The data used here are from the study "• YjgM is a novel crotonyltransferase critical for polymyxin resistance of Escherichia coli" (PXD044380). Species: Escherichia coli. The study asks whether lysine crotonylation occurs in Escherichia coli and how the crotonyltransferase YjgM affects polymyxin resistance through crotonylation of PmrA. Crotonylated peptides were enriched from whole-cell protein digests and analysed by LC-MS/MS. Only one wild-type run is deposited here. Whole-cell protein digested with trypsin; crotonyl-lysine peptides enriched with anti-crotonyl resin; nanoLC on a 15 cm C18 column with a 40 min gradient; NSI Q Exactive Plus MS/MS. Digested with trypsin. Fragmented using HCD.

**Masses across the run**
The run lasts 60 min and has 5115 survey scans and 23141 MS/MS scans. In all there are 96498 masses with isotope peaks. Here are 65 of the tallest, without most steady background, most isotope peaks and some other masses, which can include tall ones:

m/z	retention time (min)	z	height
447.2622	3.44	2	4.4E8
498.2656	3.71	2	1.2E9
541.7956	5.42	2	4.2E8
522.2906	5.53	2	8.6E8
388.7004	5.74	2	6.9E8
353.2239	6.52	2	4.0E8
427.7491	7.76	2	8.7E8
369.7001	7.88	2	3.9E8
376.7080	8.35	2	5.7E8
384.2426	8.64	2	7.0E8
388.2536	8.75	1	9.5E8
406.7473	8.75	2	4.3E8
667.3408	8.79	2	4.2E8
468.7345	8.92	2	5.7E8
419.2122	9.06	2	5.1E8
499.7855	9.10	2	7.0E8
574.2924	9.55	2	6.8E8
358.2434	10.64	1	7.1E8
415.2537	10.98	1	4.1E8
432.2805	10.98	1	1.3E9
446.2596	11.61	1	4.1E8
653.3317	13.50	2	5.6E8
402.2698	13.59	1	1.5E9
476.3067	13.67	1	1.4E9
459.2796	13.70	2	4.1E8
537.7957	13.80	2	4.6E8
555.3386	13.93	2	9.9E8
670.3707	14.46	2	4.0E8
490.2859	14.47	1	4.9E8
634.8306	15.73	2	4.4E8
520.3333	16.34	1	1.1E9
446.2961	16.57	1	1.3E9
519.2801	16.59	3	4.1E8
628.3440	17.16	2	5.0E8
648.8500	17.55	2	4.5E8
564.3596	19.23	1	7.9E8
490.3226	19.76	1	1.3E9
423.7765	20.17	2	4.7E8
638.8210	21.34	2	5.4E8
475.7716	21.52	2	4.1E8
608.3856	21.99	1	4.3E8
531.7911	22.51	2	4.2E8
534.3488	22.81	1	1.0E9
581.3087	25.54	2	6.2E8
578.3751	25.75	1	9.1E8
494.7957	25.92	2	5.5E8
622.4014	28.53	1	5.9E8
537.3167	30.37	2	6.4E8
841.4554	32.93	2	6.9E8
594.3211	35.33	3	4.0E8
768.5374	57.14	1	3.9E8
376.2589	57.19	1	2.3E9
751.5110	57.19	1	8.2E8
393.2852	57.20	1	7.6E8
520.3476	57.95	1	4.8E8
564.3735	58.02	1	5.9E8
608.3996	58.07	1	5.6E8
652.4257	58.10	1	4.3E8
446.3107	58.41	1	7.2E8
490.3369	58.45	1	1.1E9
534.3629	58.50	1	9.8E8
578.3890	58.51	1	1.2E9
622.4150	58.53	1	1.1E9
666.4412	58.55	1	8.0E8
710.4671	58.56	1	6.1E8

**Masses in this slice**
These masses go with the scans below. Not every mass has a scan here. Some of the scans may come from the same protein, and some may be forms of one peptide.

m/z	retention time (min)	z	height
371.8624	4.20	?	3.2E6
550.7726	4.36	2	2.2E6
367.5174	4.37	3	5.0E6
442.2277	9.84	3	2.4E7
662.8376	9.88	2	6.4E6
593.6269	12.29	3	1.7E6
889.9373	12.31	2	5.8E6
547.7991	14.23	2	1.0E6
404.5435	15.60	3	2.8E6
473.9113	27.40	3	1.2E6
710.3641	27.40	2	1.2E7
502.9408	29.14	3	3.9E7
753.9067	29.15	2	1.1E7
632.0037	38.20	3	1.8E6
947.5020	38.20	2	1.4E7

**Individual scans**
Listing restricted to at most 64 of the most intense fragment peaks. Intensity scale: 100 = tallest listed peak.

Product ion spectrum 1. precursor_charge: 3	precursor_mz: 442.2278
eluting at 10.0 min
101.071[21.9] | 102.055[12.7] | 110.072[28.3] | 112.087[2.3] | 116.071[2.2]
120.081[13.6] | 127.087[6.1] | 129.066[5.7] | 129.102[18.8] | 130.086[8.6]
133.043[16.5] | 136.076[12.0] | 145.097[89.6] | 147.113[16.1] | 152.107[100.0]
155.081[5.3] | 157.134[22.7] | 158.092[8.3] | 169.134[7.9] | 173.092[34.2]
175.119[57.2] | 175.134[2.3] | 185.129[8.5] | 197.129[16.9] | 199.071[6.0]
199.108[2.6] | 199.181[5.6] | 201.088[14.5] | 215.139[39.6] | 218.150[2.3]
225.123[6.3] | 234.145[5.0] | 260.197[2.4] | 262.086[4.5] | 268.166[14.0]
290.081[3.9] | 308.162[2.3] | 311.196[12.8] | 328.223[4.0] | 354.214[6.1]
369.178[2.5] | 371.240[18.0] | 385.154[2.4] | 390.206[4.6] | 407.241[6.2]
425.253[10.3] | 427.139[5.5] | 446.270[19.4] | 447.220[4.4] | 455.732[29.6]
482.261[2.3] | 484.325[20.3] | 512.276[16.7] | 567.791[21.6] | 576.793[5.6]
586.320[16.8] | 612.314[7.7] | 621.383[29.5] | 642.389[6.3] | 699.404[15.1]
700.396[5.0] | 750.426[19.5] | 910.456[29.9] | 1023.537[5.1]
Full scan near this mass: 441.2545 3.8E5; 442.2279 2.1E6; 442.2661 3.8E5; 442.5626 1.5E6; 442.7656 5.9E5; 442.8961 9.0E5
Assignments:
102.055 → Imm-E
110.072 → Imm-H
112.087 → Imm-R-NH3
133.043 → Imm-C(cam)
145.097 → a2
155.081 → b2-H2O
158.092 → y1-NH3
173.092 → b2
175.119 → y1
201.088 → int(AE)
262.086 → int(C[Carbamidomethyl]E-CO)
290.081 → int(C[Carbamidomethyl]E)
311.196 → y4++
354.214 → y2-NH3
371.240 → y2
427.139 → int(C[Carbamidomethyl]EH)
447.220 → y6-NH3++
455.732 → y6++
484.325 → y3
512.276 → y7++
567.791 → y8-H2O++
576.793 → y8++
612.314 → y9++
621.383 → y4
750.426 → y5
910.456 → y6
1023.537 → y7
Peptide candidates:
1) TAEIC[Carbamidomethyl]EHLK[Crotonyl]R 0.99
Protein: Glycerol kinase (glpK, P0A6F4)

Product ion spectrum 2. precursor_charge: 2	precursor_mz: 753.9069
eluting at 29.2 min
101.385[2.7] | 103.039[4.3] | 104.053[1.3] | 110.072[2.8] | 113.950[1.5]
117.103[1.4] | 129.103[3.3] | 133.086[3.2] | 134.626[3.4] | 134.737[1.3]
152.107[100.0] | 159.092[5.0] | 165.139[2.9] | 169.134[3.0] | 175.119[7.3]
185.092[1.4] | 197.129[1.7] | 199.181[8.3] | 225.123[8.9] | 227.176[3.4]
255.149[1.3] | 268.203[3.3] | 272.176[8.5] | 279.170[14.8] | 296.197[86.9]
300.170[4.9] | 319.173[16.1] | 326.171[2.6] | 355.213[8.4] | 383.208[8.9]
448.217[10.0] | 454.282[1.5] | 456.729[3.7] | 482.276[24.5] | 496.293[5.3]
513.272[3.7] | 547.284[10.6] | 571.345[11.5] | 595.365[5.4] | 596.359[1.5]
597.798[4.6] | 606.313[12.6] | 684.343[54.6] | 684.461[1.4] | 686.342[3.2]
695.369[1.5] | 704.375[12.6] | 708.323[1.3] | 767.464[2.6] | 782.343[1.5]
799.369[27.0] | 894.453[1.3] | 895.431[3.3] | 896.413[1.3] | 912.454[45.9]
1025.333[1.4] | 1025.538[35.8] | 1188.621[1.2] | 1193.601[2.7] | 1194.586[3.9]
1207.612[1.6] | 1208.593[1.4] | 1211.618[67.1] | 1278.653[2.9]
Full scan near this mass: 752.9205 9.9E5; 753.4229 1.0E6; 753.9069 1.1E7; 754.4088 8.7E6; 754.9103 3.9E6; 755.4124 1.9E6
Assignments:
110.072 → Imm-H
159.092 → Imm-W
175.119 → y1
199.181 → int(IL-CO)
227.176 → int(IL)
268.203 → a2
272.176 → int(WI-CO)
279.170 → b2-NH3
296.197 → b2
300.170 → int(WI)
319.173 → y3
355.213 → int(K[Crotonyl]W-CO)
383.208 → int(K[Crotonyl]W)
448.217 → y4
454.282 → a3
456.729 → y8++
482.276 → b3
496.293 → int(K[Crotonyl]WI)
513.272 → y9++
547.284 → y5
595.365 → b4
597.798 → y10-NH3++
606.313 → y10++
684.343 → y6
695.369 → y11-H2O++
704.375 → y11++
782.343 → y7-NH3
799.369 → y7
895.431 → y8-NH3
912.454 → y8
1025.538 → y9
1193.601 → y10-H2O
1194.586 → y10-NH3
1211.618 → y10
Peptide candidates:
1) VK[Crotonyl]WILDHVEGSR 0.99
Protein: Glycerol kinase (glpK, P0A6F4)

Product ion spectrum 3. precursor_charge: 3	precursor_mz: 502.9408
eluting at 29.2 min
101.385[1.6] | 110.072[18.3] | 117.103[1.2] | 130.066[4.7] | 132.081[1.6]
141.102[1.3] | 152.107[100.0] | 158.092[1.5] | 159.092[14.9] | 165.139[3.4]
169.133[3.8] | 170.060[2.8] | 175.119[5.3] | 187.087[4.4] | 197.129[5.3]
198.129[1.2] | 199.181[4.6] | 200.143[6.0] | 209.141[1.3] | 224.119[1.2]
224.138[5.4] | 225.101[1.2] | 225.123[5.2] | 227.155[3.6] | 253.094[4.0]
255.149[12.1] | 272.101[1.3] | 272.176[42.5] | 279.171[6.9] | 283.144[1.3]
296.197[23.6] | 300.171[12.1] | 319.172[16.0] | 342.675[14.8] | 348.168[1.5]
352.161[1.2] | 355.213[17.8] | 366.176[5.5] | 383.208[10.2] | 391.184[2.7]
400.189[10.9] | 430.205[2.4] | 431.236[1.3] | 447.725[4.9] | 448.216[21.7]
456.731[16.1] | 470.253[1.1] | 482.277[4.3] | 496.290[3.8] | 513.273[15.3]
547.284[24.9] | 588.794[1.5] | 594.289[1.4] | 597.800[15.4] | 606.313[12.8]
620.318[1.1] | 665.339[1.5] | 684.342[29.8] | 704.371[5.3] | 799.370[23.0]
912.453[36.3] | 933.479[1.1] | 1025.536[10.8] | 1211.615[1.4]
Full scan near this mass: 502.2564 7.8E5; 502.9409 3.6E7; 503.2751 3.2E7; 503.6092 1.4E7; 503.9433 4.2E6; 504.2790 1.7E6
Same neutral mass as scan 2, in a different charge state and at about the same time. Recurring here: scan 2's y7, y8, y8++, y9, y9++, y10, y10++ and y11++.
Assignments:
110.072 → Imm-H
158.092 → y1-NH3
159.092 → Imm-W
175.119 → y1
225.101 → int(DH-CO)
253.094 → int(DH)
272.176 → int(WI-CO)
279.171 → b2-NH3
296.197 → b2
300.171 → int(WI)
319.172 → y3
342.675 → y6++
352.161 → int(DHV)
355.213 → int(K[Crotonyl]W-CO)
366.176 → int(LDH)
383.208 → int(K[Crotonyl]W)
391.184 → y7-H2O++
400.189 → y7++
430.205 → y4-H2O
447.725 → y8-H2O++
448.216 → y4
456.731 → y8++
482.277 → b3
496.290 → int(K[Crotonyl]WI)
513.273 → y9++
547.284 → y5
597.800 → y10-NH3++
606.313 → y10++
684.342 → y6
704.371 → y11++
799.370 → y7
912.453 → y8
1025.536 → y9
1211.615 → y10
Peptide candidates:
1) VK[Crotonyl]WILDHVEGSR 0.99
Protein: Glycerol kinase (glpK, P0A6F4)

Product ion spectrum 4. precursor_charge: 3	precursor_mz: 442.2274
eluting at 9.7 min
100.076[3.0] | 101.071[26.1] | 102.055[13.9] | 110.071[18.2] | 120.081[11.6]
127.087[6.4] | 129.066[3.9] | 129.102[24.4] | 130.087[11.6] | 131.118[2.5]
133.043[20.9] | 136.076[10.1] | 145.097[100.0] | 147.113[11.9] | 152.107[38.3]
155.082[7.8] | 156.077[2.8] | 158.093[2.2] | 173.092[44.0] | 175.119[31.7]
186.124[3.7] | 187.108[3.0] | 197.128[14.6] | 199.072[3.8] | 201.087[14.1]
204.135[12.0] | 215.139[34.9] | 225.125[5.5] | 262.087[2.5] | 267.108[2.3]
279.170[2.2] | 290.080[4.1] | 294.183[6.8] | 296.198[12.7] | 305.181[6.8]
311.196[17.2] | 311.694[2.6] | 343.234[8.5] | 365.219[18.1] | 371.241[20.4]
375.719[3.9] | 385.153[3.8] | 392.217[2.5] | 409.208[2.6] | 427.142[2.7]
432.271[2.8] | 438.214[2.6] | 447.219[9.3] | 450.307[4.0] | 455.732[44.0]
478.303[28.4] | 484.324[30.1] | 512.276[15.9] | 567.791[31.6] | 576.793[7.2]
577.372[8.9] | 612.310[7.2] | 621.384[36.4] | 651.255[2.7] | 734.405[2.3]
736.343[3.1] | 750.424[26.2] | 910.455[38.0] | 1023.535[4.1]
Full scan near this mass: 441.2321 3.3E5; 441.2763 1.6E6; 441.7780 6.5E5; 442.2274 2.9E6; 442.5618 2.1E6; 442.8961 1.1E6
Same precursor as scan 1 and at about the same time. Recurring here: scan 1's y4++, y5, y6, y6++, y7, y7++, y8++ and y9++.
Assignments:
102.055 → Imm-E
110.071 → Imm-H
133.043 → Imm-C(cam)
145.097 → a2
155.082 → b2-H2O
158.093 → y1-NH3
173.092 → b2
175.119 → y1
186.124 → y2++
201.087 → int(AE)
262.087 → int(C[Carbamidomethyl]E-CO)
267.108 → int(EH)
290.080 → int(C[Carbamidomethyl]E)
311.196 → y4++
371.241 → y2
375.719 → y5++
427.142 → int(C[Carbamidomethyl]EH)
447.219 → y6-NH3++
455.732 → y6++
484.324 → y3
512.276 → y7++
567.791 → y8-H2O++
576.793 → y8++
612.310 → y9++
621.384 → y4
750.424 → y5
910.455 → y6
1023.535 → y7
Peptide candidates:
1) TAEIC[Carbamidomethyl]EHLK[Crotonyl]R 0.99
Protein: Glycerol kinase (glpK, P0A6F4)

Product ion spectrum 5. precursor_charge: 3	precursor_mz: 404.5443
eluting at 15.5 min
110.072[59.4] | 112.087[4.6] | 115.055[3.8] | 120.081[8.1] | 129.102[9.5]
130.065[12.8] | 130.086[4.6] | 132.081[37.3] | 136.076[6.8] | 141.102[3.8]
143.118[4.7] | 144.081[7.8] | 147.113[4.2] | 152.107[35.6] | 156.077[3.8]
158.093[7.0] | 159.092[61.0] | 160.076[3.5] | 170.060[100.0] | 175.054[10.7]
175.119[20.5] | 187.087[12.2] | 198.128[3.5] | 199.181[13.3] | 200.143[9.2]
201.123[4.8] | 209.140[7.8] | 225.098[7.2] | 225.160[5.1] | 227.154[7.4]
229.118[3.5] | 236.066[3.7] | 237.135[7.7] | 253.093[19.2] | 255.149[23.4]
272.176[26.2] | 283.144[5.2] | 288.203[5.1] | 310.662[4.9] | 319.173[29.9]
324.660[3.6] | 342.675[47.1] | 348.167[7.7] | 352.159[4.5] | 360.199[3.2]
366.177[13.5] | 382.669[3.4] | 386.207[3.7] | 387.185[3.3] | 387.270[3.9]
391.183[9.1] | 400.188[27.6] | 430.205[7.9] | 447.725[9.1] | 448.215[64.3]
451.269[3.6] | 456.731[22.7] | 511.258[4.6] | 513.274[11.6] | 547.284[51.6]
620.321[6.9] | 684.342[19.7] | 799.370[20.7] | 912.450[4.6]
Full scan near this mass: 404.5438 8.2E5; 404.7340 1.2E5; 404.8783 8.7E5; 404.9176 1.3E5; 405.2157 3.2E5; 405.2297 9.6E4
Relative to scan 2, the neutral mass is about 295.19 Da lighter. The peaks in common include that scan's y3, y4, y5, y6, y7, y8, y8++ and y9++.
Assignments:
110.072 → Imm-H
112.087 → Imm-R-NH3
158.093 → y1-NH3
159.092 → Imm-W
175.119 → y1
201.123 → int(LD-CO)
209.140 → int(HV-CO)
225.098 → int(DH-CO)
229.118 → int(LD)
237.135 → int(HV)
253.093 → int(DH)
272.176 → a2
319.173 → y3
342.675 → y6++
352.159 → int(DHV)
366.177 → int(LDH)
391.183 → y7-H2O++
400.188 → y7++
430.205 → y4-H2O
447.725 → y8-H2O++
448.215 → y4
456.731 → y8++
513.274 → y9++
547.284 → y5
684.342 → y6
799.370 → y7
912.450 → y8
Peptide candidates:
1) WILDHVEGSR 0.99
Protein: Glycerol kinase (glpK, P0A6F4)

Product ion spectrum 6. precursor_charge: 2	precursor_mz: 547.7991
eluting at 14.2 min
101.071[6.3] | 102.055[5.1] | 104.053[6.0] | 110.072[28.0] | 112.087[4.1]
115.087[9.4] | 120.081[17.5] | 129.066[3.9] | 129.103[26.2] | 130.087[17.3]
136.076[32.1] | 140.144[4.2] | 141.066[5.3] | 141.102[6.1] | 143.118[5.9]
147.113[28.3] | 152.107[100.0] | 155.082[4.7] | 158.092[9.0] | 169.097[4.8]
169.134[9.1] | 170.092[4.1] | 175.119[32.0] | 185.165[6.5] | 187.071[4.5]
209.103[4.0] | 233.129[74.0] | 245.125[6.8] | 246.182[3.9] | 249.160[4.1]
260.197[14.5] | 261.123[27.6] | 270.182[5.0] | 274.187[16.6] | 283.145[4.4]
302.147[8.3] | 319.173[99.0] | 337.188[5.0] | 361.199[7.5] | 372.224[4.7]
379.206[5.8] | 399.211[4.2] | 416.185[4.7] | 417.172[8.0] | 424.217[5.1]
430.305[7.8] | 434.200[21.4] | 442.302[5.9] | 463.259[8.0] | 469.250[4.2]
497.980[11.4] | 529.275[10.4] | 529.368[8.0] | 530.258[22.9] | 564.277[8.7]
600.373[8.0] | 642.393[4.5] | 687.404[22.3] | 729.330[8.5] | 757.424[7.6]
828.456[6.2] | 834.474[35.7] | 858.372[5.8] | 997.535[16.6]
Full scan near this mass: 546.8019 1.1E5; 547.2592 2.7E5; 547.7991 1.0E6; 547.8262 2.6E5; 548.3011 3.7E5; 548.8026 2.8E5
Assignments:
120.081 → Imm-F
129.103 → y1-H2O
130.087 → y1-NH3
136.076 → Imm-Y
147.113 → y1
233.129 → a2
246.182 → y2
261.123 → b2
442.302 → y3
600.373 → y5
687.404 → y6
834.474 → y7
997.535 → y8
Peptide candidates:
1) PYFSGTK[Crotonyl]VK 0.90
Protein: Glycerol kinase (glpK, P0A6F4)

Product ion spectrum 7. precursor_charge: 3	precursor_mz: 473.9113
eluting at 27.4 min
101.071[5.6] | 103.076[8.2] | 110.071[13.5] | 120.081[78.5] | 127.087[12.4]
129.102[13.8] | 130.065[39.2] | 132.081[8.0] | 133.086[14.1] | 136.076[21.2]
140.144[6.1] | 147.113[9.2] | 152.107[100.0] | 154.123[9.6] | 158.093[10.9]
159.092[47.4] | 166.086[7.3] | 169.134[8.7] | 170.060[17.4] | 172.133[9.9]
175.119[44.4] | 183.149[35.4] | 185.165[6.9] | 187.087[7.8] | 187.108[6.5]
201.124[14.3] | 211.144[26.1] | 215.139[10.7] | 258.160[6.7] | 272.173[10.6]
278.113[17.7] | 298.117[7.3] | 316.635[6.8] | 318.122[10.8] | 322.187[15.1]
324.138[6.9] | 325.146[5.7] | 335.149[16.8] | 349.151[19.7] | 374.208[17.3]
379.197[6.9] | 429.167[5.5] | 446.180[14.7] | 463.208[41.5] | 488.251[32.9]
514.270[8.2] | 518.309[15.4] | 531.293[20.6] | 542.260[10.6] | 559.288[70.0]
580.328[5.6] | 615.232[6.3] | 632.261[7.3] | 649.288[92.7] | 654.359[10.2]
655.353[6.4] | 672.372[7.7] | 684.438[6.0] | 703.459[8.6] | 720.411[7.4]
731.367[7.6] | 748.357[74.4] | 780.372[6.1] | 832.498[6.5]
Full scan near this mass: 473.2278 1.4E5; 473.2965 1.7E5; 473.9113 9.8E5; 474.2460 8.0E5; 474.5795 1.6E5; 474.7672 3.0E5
Assignments:
101.071 → Imm-Q
136.076 → Imm-Y
158.093 → y1-NH3
159.092 → Imm-W
175.119 → y1
183.149 → a2
211.144 → b2
278.113 → int(YN)
316.635 → y4-NH3++
318.122 → y2-NH3
325.146 → y4++
335.149 → y2
349.151 → int(YNA)
374.208 → b3
446.180 → y3-NH3
463.208 → y3
488.251 → b4
531.293 → a5
542.260 → b5-NH3
559.288 → b5
632.261 → y4-NH3
649.288 → y4
654.359 → b6-H2O
672.372 → b6
748.357 → y5
Peptide candidates:
1) PIYNAIVWQC[Carbamidomethyl]R 0.99
Protein: Glycerol kinase (glpK, P0A6F4)

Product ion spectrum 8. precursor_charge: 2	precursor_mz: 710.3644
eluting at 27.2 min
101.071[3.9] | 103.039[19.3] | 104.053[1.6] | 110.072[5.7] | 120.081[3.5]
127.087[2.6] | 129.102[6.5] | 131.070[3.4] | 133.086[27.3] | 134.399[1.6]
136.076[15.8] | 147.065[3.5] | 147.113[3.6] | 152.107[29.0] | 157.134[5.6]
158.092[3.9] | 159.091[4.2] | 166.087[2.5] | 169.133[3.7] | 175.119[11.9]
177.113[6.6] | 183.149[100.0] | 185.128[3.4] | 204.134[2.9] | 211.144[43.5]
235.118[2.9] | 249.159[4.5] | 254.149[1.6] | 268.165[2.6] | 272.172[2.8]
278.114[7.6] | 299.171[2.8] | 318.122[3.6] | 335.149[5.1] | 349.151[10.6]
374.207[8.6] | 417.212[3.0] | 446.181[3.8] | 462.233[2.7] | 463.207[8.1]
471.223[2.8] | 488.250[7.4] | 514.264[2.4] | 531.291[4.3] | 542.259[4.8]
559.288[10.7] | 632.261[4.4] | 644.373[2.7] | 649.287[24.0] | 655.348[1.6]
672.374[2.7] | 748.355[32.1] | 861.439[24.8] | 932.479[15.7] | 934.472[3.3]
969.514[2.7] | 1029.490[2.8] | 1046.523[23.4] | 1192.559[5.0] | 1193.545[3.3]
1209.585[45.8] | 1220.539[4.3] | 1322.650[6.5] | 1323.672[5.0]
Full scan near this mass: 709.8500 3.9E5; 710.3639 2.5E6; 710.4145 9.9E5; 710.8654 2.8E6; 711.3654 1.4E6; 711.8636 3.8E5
Same neutral mass as scan 7, at another charge and at about the same time. Shared peaks include that scan's b4, b5, b6, y1, y2, y3, y4 and y5.
Assignments:
101.071 → Imm-Q
136.076 → Imm-Y
157.134 → int(AI-CO)
158.092 → y1-NH3
159.091 → Imm-W
175.119 → y1
183.149 → a2
185.128 → int(AI)
211.144 → b2
278.114 → int(YN)
299.171 → int(NAI)
318.122 → y2-NH3
335.149 → y2
349.151 → int(YNA)
374.207 → b3
446.181 → y3-NH3
462.233 → int(IYNA)
463.207 → y3
471.223 → b4-NH3
488.250 → b4
531.291 → a5
542.259 → b5-NH3
559.288 → b5
632.261 → y4-NH3
644.373 → a6
649.287 → y4
655.348 → b6-NH3
672.374 → b6
748.355 → y5
861.439 → y6
932.479 → y7
1029.490 → y8-NH3
1046.523 → y8
1192.559 → y9-NH3
1209.585 → y9
Peptide candidates:
1) PIYNAIVWQC[Carbamidomethyl]R 0.99
Protein: Glycerol kinase (glpK, P0A6F4)

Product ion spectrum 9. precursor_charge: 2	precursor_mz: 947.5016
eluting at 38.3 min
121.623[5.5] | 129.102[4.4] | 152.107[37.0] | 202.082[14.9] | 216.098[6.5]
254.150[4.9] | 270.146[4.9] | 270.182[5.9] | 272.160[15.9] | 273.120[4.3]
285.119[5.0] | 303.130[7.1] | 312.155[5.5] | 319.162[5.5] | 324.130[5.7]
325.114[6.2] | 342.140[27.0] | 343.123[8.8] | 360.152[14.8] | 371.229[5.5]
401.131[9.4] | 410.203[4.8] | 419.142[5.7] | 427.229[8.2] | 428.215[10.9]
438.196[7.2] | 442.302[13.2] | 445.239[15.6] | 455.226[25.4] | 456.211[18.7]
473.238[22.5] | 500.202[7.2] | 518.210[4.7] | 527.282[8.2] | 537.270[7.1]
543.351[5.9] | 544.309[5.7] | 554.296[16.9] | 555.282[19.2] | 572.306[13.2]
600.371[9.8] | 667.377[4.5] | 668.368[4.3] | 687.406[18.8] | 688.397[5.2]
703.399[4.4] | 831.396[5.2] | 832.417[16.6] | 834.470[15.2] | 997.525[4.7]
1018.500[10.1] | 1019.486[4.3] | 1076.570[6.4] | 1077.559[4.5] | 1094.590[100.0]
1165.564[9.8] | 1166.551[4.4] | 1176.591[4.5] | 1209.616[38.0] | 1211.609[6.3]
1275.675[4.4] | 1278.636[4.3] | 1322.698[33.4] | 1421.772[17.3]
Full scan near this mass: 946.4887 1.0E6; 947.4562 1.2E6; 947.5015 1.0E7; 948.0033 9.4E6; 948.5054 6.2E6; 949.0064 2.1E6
Relative to scan 6, this peptide measures about 799.41 Da heavier. Shared peaks include scan 6's y3, y5, y6, y7 and y8.
Assignments:
129.102 → y1-H2O
202.082 → b2
216.098 → int(NT)
254.150 → int(TGL-H2O)
270.182 → int(GLV)
272.160 → int(TGL)
273.120 → int(NTG)
285.119 → b3-H2O
303.130 → b3
342.140 → b4-H2O
343.123 → b4-NH3
360.152 → b4
371.229 → int(TGLV)
442.302 → y3
445.239 → a5
455.226 → b5-H2O
456.211 → b5-NH3
473.238 → b5
543.351 → y4
544.309 → a6
554.296 → b6-H2O
555.282 → b6-NH3
572.306 → b6
600.371 → y5
667.377 → b7-H2O
668.368 → b7-NH3
687.406 → y6
834.470 → y7
997.525 → y8
1076.570 → y9-H2O
1077.559 → y9-NH3
1094.590 → y9
1209.616 → y10
1322.698 → y11
1421.772 → y12
Peptide candidates:
1) SNTGLVIDPYFSGTK[Crotonyl]VK 0.98
Protein: Glycerol kinase (glpK, P0A6F4)

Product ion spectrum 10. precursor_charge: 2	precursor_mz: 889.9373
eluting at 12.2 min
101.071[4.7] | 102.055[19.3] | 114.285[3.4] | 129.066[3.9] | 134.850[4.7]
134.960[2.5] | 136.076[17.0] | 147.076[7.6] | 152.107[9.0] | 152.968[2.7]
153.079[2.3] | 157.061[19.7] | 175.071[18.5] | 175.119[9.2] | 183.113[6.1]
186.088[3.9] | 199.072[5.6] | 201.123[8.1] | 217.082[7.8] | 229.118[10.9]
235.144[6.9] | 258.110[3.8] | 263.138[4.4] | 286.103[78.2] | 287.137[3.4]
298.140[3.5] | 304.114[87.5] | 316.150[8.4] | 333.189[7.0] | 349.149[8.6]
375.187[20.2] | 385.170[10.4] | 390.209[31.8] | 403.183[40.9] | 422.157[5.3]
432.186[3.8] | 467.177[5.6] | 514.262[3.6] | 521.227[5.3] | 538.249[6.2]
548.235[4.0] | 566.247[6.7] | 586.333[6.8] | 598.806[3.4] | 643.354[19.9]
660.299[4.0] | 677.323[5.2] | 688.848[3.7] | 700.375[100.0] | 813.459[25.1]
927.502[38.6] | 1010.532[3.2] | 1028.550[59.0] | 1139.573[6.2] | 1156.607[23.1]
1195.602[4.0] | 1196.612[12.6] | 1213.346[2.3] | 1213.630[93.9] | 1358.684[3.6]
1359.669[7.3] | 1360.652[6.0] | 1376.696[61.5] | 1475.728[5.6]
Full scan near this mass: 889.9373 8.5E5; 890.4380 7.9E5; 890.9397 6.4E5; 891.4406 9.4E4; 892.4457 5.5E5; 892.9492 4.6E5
Assignments:
101.071 → Imm-Q
102.055 → Imm-E
136.076 → Imm-Y
147.076 → a2
157.061 → b2-H2O
175.071 → b2
175.119 → y1
186.088 → int(GQ)
199.072 → int(SE-H2O)
201.123 → int(EV-CO)
217.082 → int(SE)
229.118 → int(EV)
235.144 → int(VY-CO)
263.138 → int(VY)
286.103 → b3-H2O
287.137 → int(GQT)
298.140 → int(SEV-H2O)
304.114 → b3
316.150 → int(SEV)
333.189 → y3
349.149 → int(YGQ)
375.187 → a4
385.170 → b4-H2O
390.209 → y4
403.183 → b4
538.249 → a5
548.235 → b5-H2O
566.247 → b5
586.333 → y5
598.806 → y12-NH3++
643.354 → y6
688.848 → y13++
700.375 → y7
813.459 → y8
927.502 → y9
1010.532 → y10-H2O
1028.550 → y10
1139.573 → y11-NH3
1156.607 → y11
1196.612 → y12-NH3
1213.630 → y12
1358.684 → y13-H2O
1359.669 → y13-NH3
1376.696 → y13
Peptide candidates:
1) SSEVYGQTNIGGK[Crotonyl]GGTR 0.99
Protein: Glycerol kinase (glpK, P0A6F4)

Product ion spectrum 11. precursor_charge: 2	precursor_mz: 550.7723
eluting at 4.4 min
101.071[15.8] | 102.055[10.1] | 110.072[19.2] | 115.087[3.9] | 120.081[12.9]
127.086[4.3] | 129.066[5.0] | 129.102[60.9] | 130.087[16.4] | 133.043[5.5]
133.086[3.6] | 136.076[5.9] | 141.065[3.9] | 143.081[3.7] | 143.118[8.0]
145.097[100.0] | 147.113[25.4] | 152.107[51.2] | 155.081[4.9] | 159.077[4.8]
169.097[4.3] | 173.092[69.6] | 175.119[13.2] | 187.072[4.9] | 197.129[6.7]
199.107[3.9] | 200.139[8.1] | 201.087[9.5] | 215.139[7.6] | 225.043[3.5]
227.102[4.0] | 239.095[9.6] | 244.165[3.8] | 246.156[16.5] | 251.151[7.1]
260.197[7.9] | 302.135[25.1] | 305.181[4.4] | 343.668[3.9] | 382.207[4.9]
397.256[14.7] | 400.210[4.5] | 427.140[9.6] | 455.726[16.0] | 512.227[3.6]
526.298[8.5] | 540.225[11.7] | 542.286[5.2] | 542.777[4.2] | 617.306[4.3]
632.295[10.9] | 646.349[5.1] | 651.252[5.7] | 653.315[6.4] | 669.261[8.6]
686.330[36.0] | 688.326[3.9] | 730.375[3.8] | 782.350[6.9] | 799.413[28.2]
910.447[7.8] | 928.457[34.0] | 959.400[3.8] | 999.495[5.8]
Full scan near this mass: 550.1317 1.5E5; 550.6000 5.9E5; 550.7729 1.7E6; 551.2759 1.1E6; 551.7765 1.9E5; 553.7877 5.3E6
Against scan 4, this peptide measures about 224.13 Da lighter. Recurring here: scan 4's b2. Shifted by that mass: that scan's y2 to 147.113 (y1 here), y3 to 260.197 (y2 here), y4 to 397.256 (y3 here), y5 to 526.298 (y4 here), y6 to 686.330 (y5 here).
Assignments:
102.055 → Imm-E
110.072 → Imm-H
129.102 → y1-H2O
130.087 → y1-NH3
133.043 → Imm-C(cam)
145.097 → a2
147.113 → y1
155.081 → b2-H2O
173.092 → b2
201.087 → int(AE)
251.151 → int(HL)
260.197 → y2
302.135 → b3
343.668 → y5++
397.256 → y3
400.210 → y6++
427.140 → int(C[Carbamidomethyl]EH)
455.726 → y7-H2O++
526.298 → y4
540.225 → int(IC[Carbamidomethyl]EH)
686.330 → y5
799.413 → y6
910.447 → y7-H2O
928.457 → y7
999.495 → y8
Peptide candidates:
1) TAEIC[Carbamidomethyl]EHLK 0.99
Protein: Glycerol kinase (glpK, P0A6F4)

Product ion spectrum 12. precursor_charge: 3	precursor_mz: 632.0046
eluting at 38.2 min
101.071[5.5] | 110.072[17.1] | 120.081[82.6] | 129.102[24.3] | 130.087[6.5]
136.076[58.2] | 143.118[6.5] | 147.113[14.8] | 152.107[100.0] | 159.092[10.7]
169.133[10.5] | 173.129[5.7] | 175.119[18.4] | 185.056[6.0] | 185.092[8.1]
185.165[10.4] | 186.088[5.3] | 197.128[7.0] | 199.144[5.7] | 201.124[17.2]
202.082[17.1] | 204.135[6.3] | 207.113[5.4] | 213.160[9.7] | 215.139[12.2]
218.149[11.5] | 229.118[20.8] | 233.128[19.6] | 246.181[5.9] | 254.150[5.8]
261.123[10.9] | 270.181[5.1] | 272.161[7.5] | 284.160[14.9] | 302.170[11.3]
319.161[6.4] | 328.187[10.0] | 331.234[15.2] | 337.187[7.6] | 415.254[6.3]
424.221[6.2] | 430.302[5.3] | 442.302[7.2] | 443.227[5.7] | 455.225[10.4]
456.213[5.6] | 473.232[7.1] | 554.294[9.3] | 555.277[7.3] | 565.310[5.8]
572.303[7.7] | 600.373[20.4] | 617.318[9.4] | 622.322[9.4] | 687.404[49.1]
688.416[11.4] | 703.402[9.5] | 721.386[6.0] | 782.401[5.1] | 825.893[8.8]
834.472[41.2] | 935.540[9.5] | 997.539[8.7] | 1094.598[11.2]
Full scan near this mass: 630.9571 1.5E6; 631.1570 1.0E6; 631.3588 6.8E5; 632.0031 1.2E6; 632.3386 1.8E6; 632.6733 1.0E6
The same neutral mass as scan 9, in a different charge state and at about the same time. Shared peaks include that scan's b5, b6, y3, y5, y6, y7, y8 and y9.
Assignments:
120.081 → Imm-F
129.102 → y1-H2O
130.087 → y1-NH3
136.076 → Imm-Y
147.113 → y1
185.056 → b2-NH3
185.165 → int(LV-CO)
201.124 → int(ID-CO)
202.082 → b2
213.160 → int(LV)
229.118 → int(ID)
233.128 → int(PY-CO)
246.181 → y2
254.150 → int(TGL-H2O)
261.123 → int(PY)
270.181 → int(GLV)
272.161 → int(TGL)
328.187 → int(VID)
442.302 → y3
455.225 → b5-H2O
456.213 → b5-NH3
473.232 → b5
554.294 → b6-H2O
555.277 → b6-NH3
572.303 → b6
600.373 → y5
687.404 → y6
782.401 → b8-H2O
834.472 → y7
997.539 → y8
1094.598 → y9
Peptide candidates:
1) SNTGLVIDPYFSGTK[Crotonyl]VK 0.99
Protein: Glycerol kinase (glpK, P0A6F4)

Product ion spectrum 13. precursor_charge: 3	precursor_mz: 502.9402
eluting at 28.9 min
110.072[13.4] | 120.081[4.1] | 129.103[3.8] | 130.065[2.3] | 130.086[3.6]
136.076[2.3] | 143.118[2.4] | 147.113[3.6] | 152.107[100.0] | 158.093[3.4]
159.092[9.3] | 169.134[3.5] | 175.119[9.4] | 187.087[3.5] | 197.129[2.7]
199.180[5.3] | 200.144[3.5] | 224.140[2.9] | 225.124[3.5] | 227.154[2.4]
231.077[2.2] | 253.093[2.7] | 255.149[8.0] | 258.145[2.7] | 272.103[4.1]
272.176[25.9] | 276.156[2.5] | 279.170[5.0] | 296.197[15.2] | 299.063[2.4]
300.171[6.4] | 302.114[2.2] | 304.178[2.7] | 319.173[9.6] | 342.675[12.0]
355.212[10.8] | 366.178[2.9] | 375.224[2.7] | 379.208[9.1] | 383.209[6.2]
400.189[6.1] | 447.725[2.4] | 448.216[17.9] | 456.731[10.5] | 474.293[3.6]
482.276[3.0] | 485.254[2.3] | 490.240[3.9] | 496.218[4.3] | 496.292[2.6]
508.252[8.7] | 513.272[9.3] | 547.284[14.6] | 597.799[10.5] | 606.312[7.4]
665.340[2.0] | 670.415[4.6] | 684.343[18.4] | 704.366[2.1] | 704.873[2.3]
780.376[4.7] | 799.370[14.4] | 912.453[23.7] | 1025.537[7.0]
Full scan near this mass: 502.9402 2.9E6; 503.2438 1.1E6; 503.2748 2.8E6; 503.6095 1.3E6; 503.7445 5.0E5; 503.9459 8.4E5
Same neutral mass as scan 2, at another charge and at about the same time. Recurring here: scan 2's y6, y7, y8, y8++, y9, y9++, y10++ and y11++.
Assignments:
110.072 → Imm-H
158.093 → y1-NH3
159.092 → Imm-W
175.119 → y1
253.093 → int(DH)
272.176 → int(WI-CO)
279.170 → b2-NH3
296.197 → b2
300.171 → int(WI)
319.173 → y3
342.675 → y6++
355.212 → int(K[Crotonyl]W-CO)
366.178 → int(LDH)
383.209 → int(K[Crotonyl]W)
400.189 → y7++
447.725 → y8-H2O++
448.216 → y4
456.731 → y8++
482.276 → b3
496.292 → int(K[Crotonyl]WI)
513.272 → y9++
547.284 → y5
597.799 → y10-NH3++
606.312 → y10++
684.343 → y6
704.366 → y11++
704.873 → y11++ iso1
799.370 → y7
912.453 → y8
1025.537 → y9
Peptide candidates:
1) VK[Crotonyl]WILDHVEGSR 0.99
Protein: Glycerol kinase (glpK, P0A6F4)

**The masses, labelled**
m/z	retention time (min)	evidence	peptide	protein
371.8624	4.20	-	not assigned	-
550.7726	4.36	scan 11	TAEIC[Carbamidomethyl]EHLK	glpK
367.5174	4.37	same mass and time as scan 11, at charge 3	TAEIC[Carbamidomethyl]EHLK	glpK
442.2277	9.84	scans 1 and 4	TAEIC[Carbamidomethyl]EHLK[Crotonyl]R	glpK
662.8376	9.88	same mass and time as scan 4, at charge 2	TAEIC[Carbamidomethyl]EHLK[Crotonyl]R	glpK
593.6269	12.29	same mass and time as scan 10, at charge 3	SSEVYGQTNIGGK[Crotonyl]GGTR	glpK
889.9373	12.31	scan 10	SSEVYGQTNIGGK[Crotonyl]GGTR	glpK
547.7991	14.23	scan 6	PYFSGTK[Crotonyl]VK	glpK
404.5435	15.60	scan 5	WILDHVEGSR	glpK
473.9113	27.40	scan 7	PIYNAIVWQC[Carbamidomethyl]R	glpK
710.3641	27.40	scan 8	PIYNAIVWQC[Carbamidomethyl]R	glpK
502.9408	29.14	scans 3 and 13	VK[Crotonyl]WILDHVEGSR	glpK
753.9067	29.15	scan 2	VK[Crotonyl]WILDHVEGSR	glpK
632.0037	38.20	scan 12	SNTGLVIDPYFSGTK[Crotonyl]VK	glpK
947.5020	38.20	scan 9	SNTGLVIDPYFSGTK[Crotonyl]VK	glpK

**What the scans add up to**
- Scans 1, 2, 3, 4, 5, 6, 7, 8, 9, 10, 11, 12 and 13: 8 peptides of Glycerol kinase (glpK, P0A6F4). These scans cover residues 97-107, 109-118, 127-153 and 221-237 of its 502 residues.